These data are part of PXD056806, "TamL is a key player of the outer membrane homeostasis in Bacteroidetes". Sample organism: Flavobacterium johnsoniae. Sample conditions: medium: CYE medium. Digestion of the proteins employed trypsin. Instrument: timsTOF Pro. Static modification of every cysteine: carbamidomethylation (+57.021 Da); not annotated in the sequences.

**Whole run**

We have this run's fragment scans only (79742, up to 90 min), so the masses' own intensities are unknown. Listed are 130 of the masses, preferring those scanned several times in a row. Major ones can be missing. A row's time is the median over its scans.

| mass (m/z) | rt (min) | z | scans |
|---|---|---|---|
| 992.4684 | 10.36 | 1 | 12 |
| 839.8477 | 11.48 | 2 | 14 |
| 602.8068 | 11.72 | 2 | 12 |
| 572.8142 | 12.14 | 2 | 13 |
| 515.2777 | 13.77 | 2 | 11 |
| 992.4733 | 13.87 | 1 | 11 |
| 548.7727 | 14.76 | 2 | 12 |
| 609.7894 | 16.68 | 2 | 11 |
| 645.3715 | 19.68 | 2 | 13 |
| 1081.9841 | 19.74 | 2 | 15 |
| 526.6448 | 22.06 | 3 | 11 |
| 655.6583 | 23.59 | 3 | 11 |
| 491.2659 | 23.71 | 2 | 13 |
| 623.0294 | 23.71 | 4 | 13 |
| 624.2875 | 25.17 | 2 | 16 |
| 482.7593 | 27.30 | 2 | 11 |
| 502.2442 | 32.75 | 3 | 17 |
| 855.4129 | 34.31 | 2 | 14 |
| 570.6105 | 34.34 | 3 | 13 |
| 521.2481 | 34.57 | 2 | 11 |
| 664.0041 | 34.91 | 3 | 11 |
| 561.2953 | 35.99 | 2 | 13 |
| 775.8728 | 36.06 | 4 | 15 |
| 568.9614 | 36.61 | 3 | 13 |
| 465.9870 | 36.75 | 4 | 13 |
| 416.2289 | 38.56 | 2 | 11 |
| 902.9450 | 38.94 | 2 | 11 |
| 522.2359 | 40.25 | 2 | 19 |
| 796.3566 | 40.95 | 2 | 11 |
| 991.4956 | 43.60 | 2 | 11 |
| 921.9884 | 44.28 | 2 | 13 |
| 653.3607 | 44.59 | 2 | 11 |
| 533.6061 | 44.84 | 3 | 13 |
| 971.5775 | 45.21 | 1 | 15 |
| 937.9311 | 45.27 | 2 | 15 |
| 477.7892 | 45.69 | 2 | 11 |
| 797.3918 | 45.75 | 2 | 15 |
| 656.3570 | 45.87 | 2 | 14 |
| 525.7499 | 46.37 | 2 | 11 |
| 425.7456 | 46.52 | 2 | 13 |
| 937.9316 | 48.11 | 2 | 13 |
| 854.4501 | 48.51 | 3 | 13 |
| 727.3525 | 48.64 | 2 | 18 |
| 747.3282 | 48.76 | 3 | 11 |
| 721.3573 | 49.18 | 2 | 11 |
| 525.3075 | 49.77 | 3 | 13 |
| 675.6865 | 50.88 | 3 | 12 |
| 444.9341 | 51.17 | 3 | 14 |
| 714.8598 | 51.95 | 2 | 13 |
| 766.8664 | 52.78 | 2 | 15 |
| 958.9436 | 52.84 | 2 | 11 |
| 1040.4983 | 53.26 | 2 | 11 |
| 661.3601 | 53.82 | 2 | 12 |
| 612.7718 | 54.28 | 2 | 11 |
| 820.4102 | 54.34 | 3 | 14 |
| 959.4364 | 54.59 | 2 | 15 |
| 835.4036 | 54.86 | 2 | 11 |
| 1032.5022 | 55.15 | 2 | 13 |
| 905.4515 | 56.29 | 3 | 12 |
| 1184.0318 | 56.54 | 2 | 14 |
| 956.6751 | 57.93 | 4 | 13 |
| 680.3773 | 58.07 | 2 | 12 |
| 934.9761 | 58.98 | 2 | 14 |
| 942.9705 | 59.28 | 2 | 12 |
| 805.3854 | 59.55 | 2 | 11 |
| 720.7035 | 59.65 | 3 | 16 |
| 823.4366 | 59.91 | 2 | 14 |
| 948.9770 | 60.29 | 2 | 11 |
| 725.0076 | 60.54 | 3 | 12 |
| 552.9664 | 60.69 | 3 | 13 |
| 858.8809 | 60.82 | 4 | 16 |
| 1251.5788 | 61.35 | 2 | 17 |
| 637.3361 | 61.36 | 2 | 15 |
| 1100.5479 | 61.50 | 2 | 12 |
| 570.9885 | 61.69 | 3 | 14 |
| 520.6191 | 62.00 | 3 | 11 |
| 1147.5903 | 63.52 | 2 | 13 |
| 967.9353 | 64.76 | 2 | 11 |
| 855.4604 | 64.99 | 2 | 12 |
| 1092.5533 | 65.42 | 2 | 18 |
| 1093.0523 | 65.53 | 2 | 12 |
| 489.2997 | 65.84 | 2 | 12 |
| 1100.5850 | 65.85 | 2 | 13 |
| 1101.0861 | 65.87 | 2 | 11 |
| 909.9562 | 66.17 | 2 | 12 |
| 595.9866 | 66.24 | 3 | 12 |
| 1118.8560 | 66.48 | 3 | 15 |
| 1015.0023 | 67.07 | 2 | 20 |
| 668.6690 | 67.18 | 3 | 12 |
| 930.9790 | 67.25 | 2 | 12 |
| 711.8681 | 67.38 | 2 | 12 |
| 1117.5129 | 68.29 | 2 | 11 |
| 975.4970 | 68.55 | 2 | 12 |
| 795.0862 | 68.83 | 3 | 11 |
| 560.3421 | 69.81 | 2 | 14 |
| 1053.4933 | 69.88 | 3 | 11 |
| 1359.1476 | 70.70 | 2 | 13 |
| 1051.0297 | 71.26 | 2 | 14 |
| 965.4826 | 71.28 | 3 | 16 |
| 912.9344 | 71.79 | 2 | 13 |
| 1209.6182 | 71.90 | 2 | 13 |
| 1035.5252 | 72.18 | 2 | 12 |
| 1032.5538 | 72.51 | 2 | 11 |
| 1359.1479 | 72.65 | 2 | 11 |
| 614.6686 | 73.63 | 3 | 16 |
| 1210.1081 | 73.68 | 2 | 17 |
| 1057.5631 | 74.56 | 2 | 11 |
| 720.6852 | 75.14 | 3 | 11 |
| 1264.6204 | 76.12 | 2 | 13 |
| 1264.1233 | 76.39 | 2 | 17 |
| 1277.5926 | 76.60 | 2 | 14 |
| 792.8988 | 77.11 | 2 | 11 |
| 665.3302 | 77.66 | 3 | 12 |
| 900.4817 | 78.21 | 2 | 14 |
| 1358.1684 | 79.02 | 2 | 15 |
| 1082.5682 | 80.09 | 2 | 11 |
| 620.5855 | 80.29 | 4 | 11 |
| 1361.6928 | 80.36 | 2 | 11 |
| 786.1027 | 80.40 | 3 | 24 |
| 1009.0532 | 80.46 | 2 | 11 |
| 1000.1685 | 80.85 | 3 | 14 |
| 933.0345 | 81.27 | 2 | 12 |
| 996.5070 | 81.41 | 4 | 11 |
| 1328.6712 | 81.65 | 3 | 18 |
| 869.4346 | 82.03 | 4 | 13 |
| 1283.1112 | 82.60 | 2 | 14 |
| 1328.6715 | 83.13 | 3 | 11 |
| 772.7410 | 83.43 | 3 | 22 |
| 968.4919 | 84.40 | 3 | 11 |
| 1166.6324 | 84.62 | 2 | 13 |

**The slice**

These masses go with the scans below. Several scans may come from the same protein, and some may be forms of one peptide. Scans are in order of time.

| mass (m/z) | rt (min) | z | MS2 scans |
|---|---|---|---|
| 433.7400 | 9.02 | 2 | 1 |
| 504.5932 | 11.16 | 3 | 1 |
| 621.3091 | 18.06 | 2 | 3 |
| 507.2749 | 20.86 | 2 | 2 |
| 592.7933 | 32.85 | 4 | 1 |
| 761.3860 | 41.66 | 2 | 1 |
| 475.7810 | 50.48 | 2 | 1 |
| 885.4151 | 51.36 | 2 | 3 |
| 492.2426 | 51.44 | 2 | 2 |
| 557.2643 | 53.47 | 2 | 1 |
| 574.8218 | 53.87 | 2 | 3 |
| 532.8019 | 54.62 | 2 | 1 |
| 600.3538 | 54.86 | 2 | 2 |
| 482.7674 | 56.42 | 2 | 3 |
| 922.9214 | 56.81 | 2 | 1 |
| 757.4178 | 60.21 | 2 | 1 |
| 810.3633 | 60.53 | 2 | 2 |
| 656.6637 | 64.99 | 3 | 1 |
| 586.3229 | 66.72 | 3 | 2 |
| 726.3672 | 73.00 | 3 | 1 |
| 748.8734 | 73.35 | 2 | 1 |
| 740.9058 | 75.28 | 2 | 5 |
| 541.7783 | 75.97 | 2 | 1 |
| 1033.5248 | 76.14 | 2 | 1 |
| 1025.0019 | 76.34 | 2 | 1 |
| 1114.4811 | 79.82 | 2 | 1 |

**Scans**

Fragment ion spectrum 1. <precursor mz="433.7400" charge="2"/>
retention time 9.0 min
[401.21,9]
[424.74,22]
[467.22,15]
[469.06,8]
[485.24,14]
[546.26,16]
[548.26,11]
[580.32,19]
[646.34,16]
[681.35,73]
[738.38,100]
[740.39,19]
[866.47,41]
Fragment ions:
401.21,int(GTLE)
424.74,prec-H2O++
467.22,y3
580.32,y4
681.35,y5
738.38,y6
Possible peptides:
- KGTLEYR [99%]
From: Long-chain fatty acid transport protein (Fjoh_1412, A5FK27)

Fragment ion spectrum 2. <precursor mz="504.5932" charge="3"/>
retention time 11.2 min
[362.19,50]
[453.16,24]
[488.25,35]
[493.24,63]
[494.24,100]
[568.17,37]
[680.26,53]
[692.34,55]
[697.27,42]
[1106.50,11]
Fragment ions: no ion series assigned
Possible peptides: unassigned

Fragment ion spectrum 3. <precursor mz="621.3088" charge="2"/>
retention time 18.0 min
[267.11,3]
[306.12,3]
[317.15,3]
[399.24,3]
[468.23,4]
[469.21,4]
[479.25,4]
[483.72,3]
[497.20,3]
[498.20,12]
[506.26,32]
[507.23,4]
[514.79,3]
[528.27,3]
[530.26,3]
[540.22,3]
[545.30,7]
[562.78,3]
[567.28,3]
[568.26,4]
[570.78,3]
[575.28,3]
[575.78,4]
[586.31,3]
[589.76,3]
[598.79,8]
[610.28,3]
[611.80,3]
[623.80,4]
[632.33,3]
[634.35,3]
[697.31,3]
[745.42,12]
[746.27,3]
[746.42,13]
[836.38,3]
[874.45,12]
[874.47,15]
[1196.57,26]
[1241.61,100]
Fragment ions:
399.24,y3-H2O
497.20,b4
506.26,y8++
528.27,y4-NH3
545.30,y4
570.78,y9++
610.28,b5
632.33,y5
697.31,b6
745.42,y6
874.47,y7
1241.61,prec
Possible peptides:
- TEHELSQELR [99%]
From: CTP synthase (pyrG, A5FHA4)

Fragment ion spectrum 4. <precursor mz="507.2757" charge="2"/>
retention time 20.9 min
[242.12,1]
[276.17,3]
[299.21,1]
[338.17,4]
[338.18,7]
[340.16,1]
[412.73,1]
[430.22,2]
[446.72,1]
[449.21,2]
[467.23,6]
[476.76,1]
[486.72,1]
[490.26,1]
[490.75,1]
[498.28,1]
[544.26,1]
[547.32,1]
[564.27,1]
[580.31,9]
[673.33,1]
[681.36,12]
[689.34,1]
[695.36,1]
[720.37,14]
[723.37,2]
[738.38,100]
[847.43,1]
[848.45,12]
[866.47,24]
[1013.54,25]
Against scan 1, the neutral mass is about 147.07 Da heavier. Recurring here: that scan's y3, y4, y5 and y6.
Fragment ions:
276.17,b2
338.18,y2
467.23,y3
547.32,b5
580.31,y4
681.36,y5
720.37,y6-H2O
738.38,y6
866.47,y7
1013.54,prec
Possible peptides:
- FKGTLEYR [99%]
From: Long-chain fatty acid transport protein (Fjoh_1412, A5FK27)

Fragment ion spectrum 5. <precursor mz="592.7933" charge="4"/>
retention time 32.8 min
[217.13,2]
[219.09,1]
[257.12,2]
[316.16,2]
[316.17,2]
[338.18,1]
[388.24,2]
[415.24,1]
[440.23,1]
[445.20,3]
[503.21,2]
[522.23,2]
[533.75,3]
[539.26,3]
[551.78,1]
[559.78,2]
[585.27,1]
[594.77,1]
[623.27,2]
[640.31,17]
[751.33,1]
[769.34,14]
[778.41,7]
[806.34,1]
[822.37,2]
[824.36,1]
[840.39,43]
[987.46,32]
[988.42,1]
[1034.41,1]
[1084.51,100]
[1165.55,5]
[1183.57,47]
Fragment ions: no ion series assigned
Possible peptides: no confident match
Some peaks fit a peptide that may have been co-isolated: VPFAETNSYR (2+, m/z 592.29): y2 338.18, b4 415.24, y4 539.26, y5 640.31, y6 769.34, y7 840.39, y8 987.46, y9 1084.51

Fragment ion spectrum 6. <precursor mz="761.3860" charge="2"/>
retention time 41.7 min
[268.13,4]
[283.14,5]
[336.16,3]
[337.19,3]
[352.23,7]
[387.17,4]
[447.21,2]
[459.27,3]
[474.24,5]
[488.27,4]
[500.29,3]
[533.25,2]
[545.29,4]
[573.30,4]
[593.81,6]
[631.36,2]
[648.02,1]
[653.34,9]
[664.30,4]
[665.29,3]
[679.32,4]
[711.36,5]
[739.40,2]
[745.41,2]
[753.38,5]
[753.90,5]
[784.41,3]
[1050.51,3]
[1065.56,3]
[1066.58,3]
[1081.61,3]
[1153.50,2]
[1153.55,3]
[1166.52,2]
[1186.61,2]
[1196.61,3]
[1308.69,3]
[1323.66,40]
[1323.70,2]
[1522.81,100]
Fragment ions:
336.16,b3
533.25,y4
545.29,y9++
593.81,y10++
631.36,b6
653.34,y11-H2O++
664.30,y5
679.32,b12-H2O++
745.41,b7
1186.61,y10
1323.66,y11
Possible peptides:
- TPHPVVNLMEEQK [99%]
From: CTP synthase (pyrG, A5FHA4)

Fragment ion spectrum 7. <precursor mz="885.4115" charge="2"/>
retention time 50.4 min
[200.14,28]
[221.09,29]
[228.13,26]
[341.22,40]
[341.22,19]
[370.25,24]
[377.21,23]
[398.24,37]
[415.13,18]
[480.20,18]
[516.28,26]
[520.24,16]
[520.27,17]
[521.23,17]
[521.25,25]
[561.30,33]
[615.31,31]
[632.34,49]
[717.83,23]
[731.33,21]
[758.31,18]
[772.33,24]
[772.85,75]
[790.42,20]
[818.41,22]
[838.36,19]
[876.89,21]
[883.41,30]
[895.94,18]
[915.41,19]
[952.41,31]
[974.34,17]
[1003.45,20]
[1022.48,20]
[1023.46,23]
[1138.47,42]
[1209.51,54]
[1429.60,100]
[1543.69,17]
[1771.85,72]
Fragment ions:
200.14,a2
221.09,int(GY)
228.13,b2
341.22,b3
370.25,a4
398.24,b4
521.23,y4
561.30,b5
615.31,b6-NH3
632.34,b6
818.41,b8
838.36,y7
876.89,prec-NH3++
915.41,b9-NH3
952.41,y8
1023.46,y9
1138.47,y10
1209.51,y11
1429.60,y13
Possible peptides:
- NILGYADANSTEMNEK [90%]
From: CTP synthase (pyrG, A5FHA4)

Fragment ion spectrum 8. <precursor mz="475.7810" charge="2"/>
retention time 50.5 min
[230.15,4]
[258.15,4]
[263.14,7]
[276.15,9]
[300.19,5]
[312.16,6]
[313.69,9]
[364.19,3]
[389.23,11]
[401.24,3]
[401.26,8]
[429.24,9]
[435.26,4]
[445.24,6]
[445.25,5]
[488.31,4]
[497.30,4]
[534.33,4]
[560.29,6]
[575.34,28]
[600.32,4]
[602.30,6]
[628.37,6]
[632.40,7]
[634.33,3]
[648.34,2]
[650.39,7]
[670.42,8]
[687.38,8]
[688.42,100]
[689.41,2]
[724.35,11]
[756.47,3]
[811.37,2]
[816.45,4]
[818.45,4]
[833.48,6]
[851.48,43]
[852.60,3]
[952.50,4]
Fragment ions:
258.15,y2-H2O
263.14,b2
276.15,y2
445.24,b4-H2O
488.31,y4
575.34,y5
670.42,y6-H2O
688.42,y6
833.48,y7-H2O
851.48,y7
Possible peptides:
- VYLSVIEK [99%]
From: CTP synthase (pyrG, A5FHA4)

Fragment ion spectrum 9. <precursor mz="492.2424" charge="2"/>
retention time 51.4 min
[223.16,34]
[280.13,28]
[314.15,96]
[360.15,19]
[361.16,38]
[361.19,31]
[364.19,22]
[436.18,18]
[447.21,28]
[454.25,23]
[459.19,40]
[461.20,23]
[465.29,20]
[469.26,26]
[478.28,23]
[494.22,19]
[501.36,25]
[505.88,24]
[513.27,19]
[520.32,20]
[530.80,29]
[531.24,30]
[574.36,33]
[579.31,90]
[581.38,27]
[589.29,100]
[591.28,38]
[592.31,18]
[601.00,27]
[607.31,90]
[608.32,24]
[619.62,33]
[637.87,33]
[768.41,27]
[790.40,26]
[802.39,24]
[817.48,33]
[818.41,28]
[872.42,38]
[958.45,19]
Fragment ions:
280.13,y2
360.15,y3-NH3
579.31,a5
589.29,b5-H2O
607.31,b5
790.40,a7
818.41,b7
Possible peptides:
- KYDLSPNF [90%]
From: Cytokinin riboside 5'-monophosphate phosphoribohydrolase (Fjoh_4510, A5FBB5)

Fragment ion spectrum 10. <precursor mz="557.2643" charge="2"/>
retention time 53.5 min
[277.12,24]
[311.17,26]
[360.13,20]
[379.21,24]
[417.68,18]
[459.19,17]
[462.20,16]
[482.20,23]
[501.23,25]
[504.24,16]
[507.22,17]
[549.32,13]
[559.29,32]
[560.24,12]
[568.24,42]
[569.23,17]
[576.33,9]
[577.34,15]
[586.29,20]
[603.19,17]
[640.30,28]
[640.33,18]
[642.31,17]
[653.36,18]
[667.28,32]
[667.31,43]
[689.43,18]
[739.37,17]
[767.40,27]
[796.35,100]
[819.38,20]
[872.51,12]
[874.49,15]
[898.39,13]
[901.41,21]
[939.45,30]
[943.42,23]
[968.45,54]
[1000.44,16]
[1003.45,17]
Fragment ions:
568.24,y4
667.31,y5
796.35,y6
943.42,y7
1000.44,y8
Possible peptides:
- LGFEVDYDR [99%]
From: dGTPase (SAMN05444388_101412, A0A1M5GH98)

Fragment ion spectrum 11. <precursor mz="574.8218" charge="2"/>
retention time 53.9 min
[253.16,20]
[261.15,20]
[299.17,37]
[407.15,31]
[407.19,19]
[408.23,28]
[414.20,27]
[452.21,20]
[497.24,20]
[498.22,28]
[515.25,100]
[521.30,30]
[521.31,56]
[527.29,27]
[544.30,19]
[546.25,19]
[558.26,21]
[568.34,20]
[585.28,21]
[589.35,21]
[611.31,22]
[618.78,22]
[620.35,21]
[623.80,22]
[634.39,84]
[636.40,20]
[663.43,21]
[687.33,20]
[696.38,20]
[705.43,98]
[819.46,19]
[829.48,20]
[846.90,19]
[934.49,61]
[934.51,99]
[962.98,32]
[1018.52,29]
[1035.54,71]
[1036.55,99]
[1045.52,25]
Fragment ions:
261.15,y2
299.17,int(NAL)
408.23,y3
414.20,int(DNAL)
497.24,b5-H2O
498.22,b5-NH3
515.25,b5
521.31,y4
611.31,b6-NH3
634.39,y5
705.43,y6
819.46,y7
934.51,y8
1018.52,y9-NH3
1035.54,y9
Possible peptides:
- LTDNALIFNK [99%]
From: Patatin-like phospholipase (SAMN05444388_11056, A0A1M5SML5)

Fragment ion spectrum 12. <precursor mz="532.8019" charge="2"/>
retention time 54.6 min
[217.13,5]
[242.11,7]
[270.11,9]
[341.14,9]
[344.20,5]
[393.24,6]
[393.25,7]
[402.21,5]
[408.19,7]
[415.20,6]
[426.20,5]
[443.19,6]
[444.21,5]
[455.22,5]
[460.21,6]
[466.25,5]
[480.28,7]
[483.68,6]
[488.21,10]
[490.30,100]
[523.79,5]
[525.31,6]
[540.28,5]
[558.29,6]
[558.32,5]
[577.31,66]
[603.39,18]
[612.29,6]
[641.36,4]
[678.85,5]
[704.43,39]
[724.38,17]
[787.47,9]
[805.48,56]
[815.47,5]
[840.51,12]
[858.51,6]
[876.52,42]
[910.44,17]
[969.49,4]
Fragment ions:
242.11,b3-H2O
344.20,int(PFV)
393.25,y3
444.21,b5-H2O
480.28,y9-H2O++
490.30,y4
523.79,prec-H2O++
603.39,y5
704.43,y6
787.47,y7-H2O
805.48,y7
858.51,y8-H2O
876.52,y8
Possible peptides:
- STATTIPFVK [99%]
From: Phospho-N-acetylmuramoyl-pentapeptide-transferase (mraY, A5FIY0)
Looks chimeric with: GPDAFPFTGR (2+, m/z 532.76): b3 270.11, b4 341.14, b5 488.21, y5 577.31, y6 724.38, y8 910.44

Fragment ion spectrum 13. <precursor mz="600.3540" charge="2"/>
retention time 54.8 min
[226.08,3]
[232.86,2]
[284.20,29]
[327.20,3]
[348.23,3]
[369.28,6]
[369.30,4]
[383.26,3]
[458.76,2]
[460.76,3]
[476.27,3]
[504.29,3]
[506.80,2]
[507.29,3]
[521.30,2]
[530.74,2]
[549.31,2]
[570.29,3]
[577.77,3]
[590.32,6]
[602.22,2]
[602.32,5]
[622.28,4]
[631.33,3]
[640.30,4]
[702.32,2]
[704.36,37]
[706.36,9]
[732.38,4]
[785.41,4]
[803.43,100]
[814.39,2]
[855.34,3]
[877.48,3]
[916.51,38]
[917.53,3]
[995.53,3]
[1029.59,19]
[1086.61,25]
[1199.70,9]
Fragment ions:
284.20,b3
327.20,int(IVN)
383.26,int(GLIV)
458.76,y8++
476.27,y4
590.32,y5
704.36,y6
785.41,y7-H2O
803.43,y7
916.51,y8
1029.59,y9
1086.61,y10
1199.70,prec
Possible peptides:
- IGLIVNNESIK [99%]
From: Long-chain fatty acid transport protein (Fjoh_1412, A5FK27)

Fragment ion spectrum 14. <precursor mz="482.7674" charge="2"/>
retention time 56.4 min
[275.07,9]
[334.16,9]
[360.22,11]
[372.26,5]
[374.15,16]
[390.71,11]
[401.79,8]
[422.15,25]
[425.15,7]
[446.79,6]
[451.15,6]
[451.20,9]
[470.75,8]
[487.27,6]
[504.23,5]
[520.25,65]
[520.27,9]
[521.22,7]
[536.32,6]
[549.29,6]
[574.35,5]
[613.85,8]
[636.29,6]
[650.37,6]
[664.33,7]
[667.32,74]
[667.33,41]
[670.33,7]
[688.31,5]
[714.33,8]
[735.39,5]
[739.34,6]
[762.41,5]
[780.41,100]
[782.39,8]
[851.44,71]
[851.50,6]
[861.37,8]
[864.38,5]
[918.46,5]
Fragment ions:
334.16,y5++
360.22,y3
390.71,y6++
422.15,int(FCN)
520.25,y4
521.22,int(FCNV)
667.32,y5
780.41,y6
851.44,y7
Possible peptides:
- LALFCNVK [99%]
From: CTP synthase (pyrG, A5FHA4)

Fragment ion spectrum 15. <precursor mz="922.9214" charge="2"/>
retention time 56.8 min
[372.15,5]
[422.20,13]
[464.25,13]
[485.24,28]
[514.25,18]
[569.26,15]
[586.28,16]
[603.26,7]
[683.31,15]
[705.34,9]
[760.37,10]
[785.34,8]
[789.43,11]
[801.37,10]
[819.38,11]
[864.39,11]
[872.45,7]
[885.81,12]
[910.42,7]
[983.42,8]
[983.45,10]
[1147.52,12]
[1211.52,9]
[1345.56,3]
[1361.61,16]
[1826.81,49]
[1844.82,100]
Fragment ions:
372.15,b4
485.24,b5
569.26,b6-NH3
586.28,b6
705.34,y6
801.37,y13++
819.38,y7
1211.52,b11
1844.82,prec
Possible peptides:
- GEGQLTNYYNAMDNVR [90%]
From: Long-chain fatty acid transport protein (Fjoh_1412, A5FK27)

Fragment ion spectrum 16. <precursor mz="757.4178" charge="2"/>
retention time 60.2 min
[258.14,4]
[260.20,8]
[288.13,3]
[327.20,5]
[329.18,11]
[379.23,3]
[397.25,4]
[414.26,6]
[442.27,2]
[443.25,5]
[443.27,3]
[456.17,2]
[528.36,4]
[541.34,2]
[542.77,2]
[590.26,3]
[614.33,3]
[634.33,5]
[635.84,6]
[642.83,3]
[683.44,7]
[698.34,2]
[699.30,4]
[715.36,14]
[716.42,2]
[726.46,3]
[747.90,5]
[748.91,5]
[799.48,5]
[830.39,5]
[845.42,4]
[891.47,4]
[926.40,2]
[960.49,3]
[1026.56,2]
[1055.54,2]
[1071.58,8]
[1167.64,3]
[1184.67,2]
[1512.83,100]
Fragment ions: no ion series assigned
Possible peptides: no peptide assigned

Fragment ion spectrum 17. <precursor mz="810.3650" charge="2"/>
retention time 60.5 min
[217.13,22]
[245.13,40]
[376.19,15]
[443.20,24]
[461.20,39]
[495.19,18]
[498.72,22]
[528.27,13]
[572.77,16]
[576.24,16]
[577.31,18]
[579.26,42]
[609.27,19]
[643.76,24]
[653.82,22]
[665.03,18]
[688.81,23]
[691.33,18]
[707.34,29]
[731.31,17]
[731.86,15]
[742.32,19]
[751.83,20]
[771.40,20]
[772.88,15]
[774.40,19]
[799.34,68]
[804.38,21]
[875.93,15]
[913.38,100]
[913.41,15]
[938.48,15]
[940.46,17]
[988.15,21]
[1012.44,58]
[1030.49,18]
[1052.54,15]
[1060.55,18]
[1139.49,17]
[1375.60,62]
Fragment ions:
245.13,b2
443.20,b4-H2O
461.20,b4
495.19,int(MSEF)
579.26,y5
707.34,b6
742.32,y6
799.34,y7
913.38,y8
1012.44,y9
1375.60,y12
Possible peptides:
- IMSEFVNGYESMGR [99%]
From: Cytokinin riboside 5'-monophosphate phosphoribohydrolase (Fjoh_4510, A5FBB5)

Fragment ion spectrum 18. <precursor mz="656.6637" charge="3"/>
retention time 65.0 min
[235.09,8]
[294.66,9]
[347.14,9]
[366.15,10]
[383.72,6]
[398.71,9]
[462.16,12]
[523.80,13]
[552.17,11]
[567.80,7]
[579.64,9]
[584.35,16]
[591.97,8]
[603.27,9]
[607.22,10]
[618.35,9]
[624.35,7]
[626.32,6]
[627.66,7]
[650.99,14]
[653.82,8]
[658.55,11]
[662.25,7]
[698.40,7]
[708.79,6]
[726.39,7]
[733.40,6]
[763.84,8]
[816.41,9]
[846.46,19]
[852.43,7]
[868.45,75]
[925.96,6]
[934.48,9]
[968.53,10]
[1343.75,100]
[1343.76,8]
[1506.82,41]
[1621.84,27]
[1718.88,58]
Fragment ions:
347.14,b3
462.16,b4
523.80,y9++
607.22,b5-H2O
618.35,y5
650.99,prec-NH3+++
846.46,y7
868.45,y15++
1343.75,y12
1506.82,y13
1621.84,y14
1718.88,y15-NH3
Possible peptides:
- TMNDYPLSSILDKQNTK [99%]
From: PRiA4b ORF-3-like protein (SAMN05444388_102497, A0A1M6WVB5)

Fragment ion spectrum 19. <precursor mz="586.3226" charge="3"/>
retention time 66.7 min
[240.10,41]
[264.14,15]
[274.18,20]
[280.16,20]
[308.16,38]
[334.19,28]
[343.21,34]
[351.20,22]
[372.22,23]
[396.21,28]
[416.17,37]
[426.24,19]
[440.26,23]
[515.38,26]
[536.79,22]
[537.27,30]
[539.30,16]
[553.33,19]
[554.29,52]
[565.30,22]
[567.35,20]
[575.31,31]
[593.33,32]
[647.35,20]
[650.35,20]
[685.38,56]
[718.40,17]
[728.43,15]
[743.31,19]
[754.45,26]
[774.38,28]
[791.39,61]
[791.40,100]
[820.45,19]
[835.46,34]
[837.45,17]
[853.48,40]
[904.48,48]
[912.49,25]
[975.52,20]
Fragment ions:
396.21,y6++
536.79,y9++
554.29,b6-H2O
565.30,y4
593.33,y10++
685.38,b7
774.38,y6-NH3
791.40,y6
835.46,b9-H2O
853.48,b9
904.48,y7
975.52,y8
Possible peptides:
- QTLAGTLPAIPEDFRK [90%]
From: Aminopeptidase N (SAMN05444388_11055, A0A1M5SNZ2)

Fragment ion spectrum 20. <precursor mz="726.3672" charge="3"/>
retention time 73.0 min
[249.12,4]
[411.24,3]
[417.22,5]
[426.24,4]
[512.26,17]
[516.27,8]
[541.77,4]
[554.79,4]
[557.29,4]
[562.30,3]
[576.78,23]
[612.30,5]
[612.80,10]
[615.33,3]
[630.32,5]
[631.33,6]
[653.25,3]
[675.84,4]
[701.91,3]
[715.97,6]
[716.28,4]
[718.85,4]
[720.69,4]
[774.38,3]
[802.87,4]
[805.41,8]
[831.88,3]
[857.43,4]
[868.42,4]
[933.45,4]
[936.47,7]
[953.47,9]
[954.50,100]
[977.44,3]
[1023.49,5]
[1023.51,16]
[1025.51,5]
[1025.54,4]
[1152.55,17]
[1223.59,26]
Fragment ions:
249.12,int(TF)
512.26,b9++
516.27,y5
557.29,b5
576.78,b10++
612.30,b11++
630.32,y6
720.69,prec-NH3+++
774.38,b14++
805.41,b7
857.43,y8
936.47,y9-H2O
954.50,y9
1023.51,b9
1025.54,y10
1152.55,b10
1223.59,b11
Possible peptides:
- KADLETFFAEAPNLNPNASK [90%]
From: DUF2200 domain-containing protein (SAMN05444388_110156, A0A1M5SVJ3)

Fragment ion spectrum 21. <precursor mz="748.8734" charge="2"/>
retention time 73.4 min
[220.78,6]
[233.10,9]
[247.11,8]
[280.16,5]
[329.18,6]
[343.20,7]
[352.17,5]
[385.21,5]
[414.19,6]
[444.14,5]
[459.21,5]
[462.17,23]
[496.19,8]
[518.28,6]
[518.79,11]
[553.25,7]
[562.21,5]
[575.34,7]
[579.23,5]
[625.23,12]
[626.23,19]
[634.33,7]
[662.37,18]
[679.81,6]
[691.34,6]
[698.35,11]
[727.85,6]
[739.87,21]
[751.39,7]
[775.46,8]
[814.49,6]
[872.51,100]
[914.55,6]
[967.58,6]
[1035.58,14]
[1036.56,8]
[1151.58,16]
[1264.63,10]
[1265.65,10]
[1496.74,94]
Relative to scan 18, the neutral mass is about 471.24 Da lighter. Recurring here: that scan's b4. Moved by the same mass: that scan's y12 to 872.51 (y8 here), y13 to 1035.58 (y9 here).
Fragment ions:
233.10,b2
385.21,int(PLSS)
462.17,b4
518.28,y9++
575.34,y5
625.23,b5
662.37,y6
698.35,y12++
739.87,prec-H2O++
775.46,y7
872.51,y8
1035.58,y9
1264.63,y11
1496.74,prec
Possible peptides:
- TMNDYPLSSILDK [99%]
From: PRiA4b ORF-3-like protein (SAMN05444388_102497, A0A1M6WVB5)

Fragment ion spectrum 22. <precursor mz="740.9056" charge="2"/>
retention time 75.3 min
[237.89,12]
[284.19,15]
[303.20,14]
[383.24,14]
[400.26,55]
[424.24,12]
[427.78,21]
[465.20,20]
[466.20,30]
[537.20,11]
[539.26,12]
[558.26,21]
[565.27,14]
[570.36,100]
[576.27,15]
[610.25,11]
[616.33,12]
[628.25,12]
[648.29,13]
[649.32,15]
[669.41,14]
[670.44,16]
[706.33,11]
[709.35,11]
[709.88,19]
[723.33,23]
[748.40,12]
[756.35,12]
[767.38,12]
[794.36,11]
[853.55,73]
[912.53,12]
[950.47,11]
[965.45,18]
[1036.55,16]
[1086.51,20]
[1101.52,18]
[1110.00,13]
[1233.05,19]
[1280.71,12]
Fragment ions:
303.20,y3
400.26,y4
465.20,b4
570.36,y6
610.25,b5-H2O
628.25,b5
723.33,b6-H2O
794.36,b7-H2O
853.55,y9
950.47,b9-H2O
Possible peptides:
- TTFDYLAVGIPVGK [90%]
From: Long-chain fatty acid transport protein (Fjoh_1412, A5FK27)

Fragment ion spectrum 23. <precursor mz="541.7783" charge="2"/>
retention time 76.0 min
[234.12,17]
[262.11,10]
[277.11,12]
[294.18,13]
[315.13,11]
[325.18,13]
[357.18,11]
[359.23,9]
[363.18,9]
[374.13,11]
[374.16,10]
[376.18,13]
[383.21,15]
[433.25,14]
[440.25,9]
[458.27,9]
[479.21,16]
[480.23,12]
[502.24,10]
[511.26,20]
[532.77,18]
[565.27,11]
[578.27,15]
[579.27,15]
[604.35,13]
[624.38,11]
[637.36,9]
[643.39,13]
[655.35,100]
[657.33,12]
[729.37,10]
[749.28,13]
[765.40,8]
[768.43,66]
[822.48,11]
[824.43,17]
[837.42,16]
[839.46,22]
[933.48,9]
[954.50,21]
Fragment ions:
294.18,y2
315.13,b4
532.77,prec-H2O++
655.35,y5
768.43,y6
839.46,y7
954.50,y8
Possible peptides:
- GADALFDVFK [99%]
From: TPM domain-containing protein (Fjoh_1889, A5FIP4)

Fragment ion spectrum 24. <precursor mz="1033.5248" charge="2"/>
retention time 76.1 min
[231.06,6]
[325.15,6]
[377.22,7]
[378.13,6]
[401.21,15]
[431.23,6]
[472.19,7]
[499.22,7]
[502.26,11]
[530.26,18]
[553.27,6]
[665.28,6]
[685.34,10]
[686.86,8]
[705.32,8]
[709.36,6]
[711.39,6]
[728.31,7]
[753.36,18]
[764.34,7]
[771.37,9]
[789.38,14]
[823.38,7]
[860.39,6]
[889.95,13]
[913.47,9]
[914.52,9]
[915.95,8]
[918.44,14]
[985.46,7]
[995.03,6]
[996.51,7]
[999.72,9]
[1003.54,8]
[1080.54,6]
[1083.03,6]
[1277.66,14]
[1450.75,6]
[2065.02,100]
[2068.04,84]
Fragment ions:
401.21,b3
502.26,a4
530.26,b4
771.37,b7-H2O
789.38,b7
889.95,y17++
914.52,y9
918.44,b8-H2O
1277.66,y12
Possible peptides:
- TWLESTAFDTPTANALLSK [60%]
From: Aminopeptidase N (SAMN05444388_11055, A0A1M5SNZ2), if the peptide is right

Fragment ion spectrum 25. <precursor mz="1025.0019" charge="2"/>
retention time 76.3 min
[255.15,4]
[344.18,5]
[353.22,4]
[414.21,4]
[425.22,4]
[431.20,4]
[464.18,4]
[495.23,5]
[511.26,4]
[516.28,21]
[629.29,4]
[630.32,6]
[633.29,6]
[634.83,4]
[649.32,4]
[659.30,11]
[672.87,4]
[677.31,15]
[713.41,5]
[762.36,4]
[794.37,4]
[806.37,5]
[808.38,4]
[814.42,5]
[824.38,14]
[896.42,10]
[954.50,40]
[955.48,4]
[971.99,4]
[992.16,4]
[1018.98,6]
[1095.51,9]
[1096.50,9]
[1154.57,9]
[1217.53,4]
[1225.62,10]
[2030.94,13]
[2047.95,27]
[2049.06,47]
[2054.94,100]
Against scan 20, the neutral mass is about 128.09 Da lighter. The peaks in common include that scan's y5, y6 and y9. Moved by the same mass: scan 20's b7 to 677.31 (b6 here).
Fragment ions:
344.18,int(LET)
495.23,int(FFAE)
516.28,y5
630.32,y6
649.32,a6
659.30,b6-H2O
677.31,b6
806.37,b7-H2O
824.38,b7
954.50,y9
1154.57,y11
1225.62,y12
Possible peptides:
- ADLETFFAEAPNLNPNASK [90%]
From: DUF2200 domain-containing protein (SAMN05444388_110156, A0A1M5SVJ3)

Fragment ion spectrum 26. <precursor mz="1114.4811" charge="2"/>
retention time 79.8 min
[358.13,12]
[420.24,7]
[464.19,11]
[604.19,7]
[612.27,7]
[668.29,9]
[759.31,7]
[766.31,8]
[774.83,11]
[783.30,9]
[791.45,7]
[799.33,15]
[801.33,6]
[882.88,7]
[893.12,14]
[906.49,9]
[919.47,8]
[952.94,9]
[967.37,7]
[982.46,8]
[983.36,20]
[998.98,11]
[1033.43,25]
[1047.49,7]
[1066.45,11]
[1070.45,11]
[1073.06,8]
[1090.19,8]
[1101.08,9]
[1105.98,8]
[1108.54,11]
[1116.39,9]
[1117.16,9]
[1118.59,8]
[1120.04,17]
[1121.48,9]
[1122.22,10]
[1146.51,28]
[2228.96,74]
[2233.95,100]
Fragment ions:
358.13,b3
668.29,y6
783.30,b6
799.33,y7
983.36,b8
1033.43,y9
1146.51,y10
Possible peptides:
- NNEFDYAEVLSFMGDGYEK [90%]
From: Phospho-N-acetylmuramoyl-pentapeptide-transferase (mraY, A5FIY0)

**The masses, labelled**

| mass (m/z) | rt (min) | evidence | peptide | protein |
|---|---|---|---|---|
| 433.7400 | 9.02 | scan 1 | KGTLEYR | Long-chain fatty acid transport protein (A5FK27) |
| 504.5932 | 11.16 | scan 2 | not assigned | - |
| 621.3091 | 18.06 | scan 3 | TEHELSQELR | pyrG |
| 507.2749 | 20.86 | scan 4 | FKGTLEYR | Long-chain fatty acid transport protein (A5FK27) |
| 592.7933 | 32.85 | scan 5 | not assigned | - |
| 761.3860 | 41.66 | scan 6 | TPHPVVNLMEEQK | pyrG |
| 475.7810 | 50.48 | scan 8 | VYLSVIEK | pyrG |
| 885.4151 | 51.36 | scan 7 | NILGYADANSTEMNEK | pyrG |
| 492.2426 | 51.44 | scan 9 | KYDLSPNF | Cytokinin riboside 5'-monophosphate phosphoribohydrolase (A5FBB5) |
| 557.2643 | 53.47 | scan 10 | LGFEVDYDR | dGTPase (A0A1M5GH98) |
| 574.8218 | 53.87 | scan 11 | LTDNALIFNK | Patatin-like phospholipase (A0A1M5SML5) |
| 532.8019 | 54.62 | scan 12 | STATTIPFVK | mraY |
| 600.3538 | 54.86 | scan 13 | IGLIVNNESIK | Long-chain fatty acid transport protein (A5FK27) |
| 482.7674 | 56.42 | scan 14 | LALFCNVK | pyrG |
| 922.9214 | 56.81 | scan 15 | GEGQLTNYYNAMDNVR | Long-chain fatty acid transport protein (A5FK27) |
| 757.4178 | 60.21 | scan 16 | not assigned | - |
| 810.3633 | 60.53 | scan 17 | IMSEFVNGYESMGR | Cytokinin riboside 5'-monophosphate phosphoribohydrolase (A5FBB5) |
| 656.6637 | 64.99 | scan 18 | TMNDYPLSSILDKQNTK | PRiA4b ORF-3-like protein (A0A1M6WVB5) |
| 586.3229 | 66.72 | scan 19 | QTLAGTLPAIPEDFRK | Aminopeptidase N (A0A1M5SNZ2) |
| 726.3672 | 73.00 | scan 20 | KADLETFFAEAPNLNPNASK | DUF2200 domain-containing protein (A0A1M5SVJ3) |
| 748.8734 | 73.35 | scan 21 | TMNDYPLSSILDK | PRiA4b ORF-3-like protein (A0A1M6WVB5) |
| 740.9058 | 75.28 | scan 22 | TTFDYLAVGIPVGK | Long-chain fatty acid transport protein (A5FK27) |
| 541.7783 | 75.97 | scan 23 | GADALFDVFK | TPM domain-containing protein (A5FIP4) |
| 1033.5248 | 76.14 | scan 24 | TWLESTAFDTPTANALLSK (uncertain) | Aminopeptidase N (A0A1M5SNZ2), if the peptide is right |
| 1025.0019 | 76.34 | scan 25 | ADLETFFAEAPNLNPNASK | DUF2200 domain-containing protein (A0A1M5SVJ3) |
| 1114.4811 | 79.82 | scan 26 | NNEFDYAEVLSFMGDGYEK | mraY |

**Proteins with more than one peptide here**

- Scans 1, 4, 13, 15 and 22: 5 peptides of Long-chain fatty acid transport protein (Fjoh_1412, A5FK27). These scans cover residues 37-44, 97-110, 286-301 and 339-349 of its 409 residues.
- Scans 3, 6, 7, 8 and 14: 5 peptides of CTP synthase (pyrG, A5FHA4). These scans cover residues 96-103, 215-224, 227-234 and 397-425 of its 537 residues.
- Scans 9 and 17: 2 peptides of Cytokinin riboside 5'-monophosphate phosphoribohydrolase (Fjoh_4510, A5FBB5). These scans cover residues 37-50 and 235-242 of its 242 residues.
- Scans 12 and 26: 2 peptides of Phospho-N-acetylmuramoyl-pentapeptide-transferase (mraY, A5FIY0). These scans cover residues 186-214 of its 410 residues.
- Scans 18 and 21: 2 peptides of PRiA4b ORF-3-like protein (SAMN05444388_102497, A0A1M6WVB5). These scans cover residues 75-91 of its 180 residues.
- Scans 20 and 25: 2 peptides of DUF2200 domain-containing protein (SAMN05444388_110156, A0A1M5SVJ3). These scans cover residues 53-72 of its 115 residues.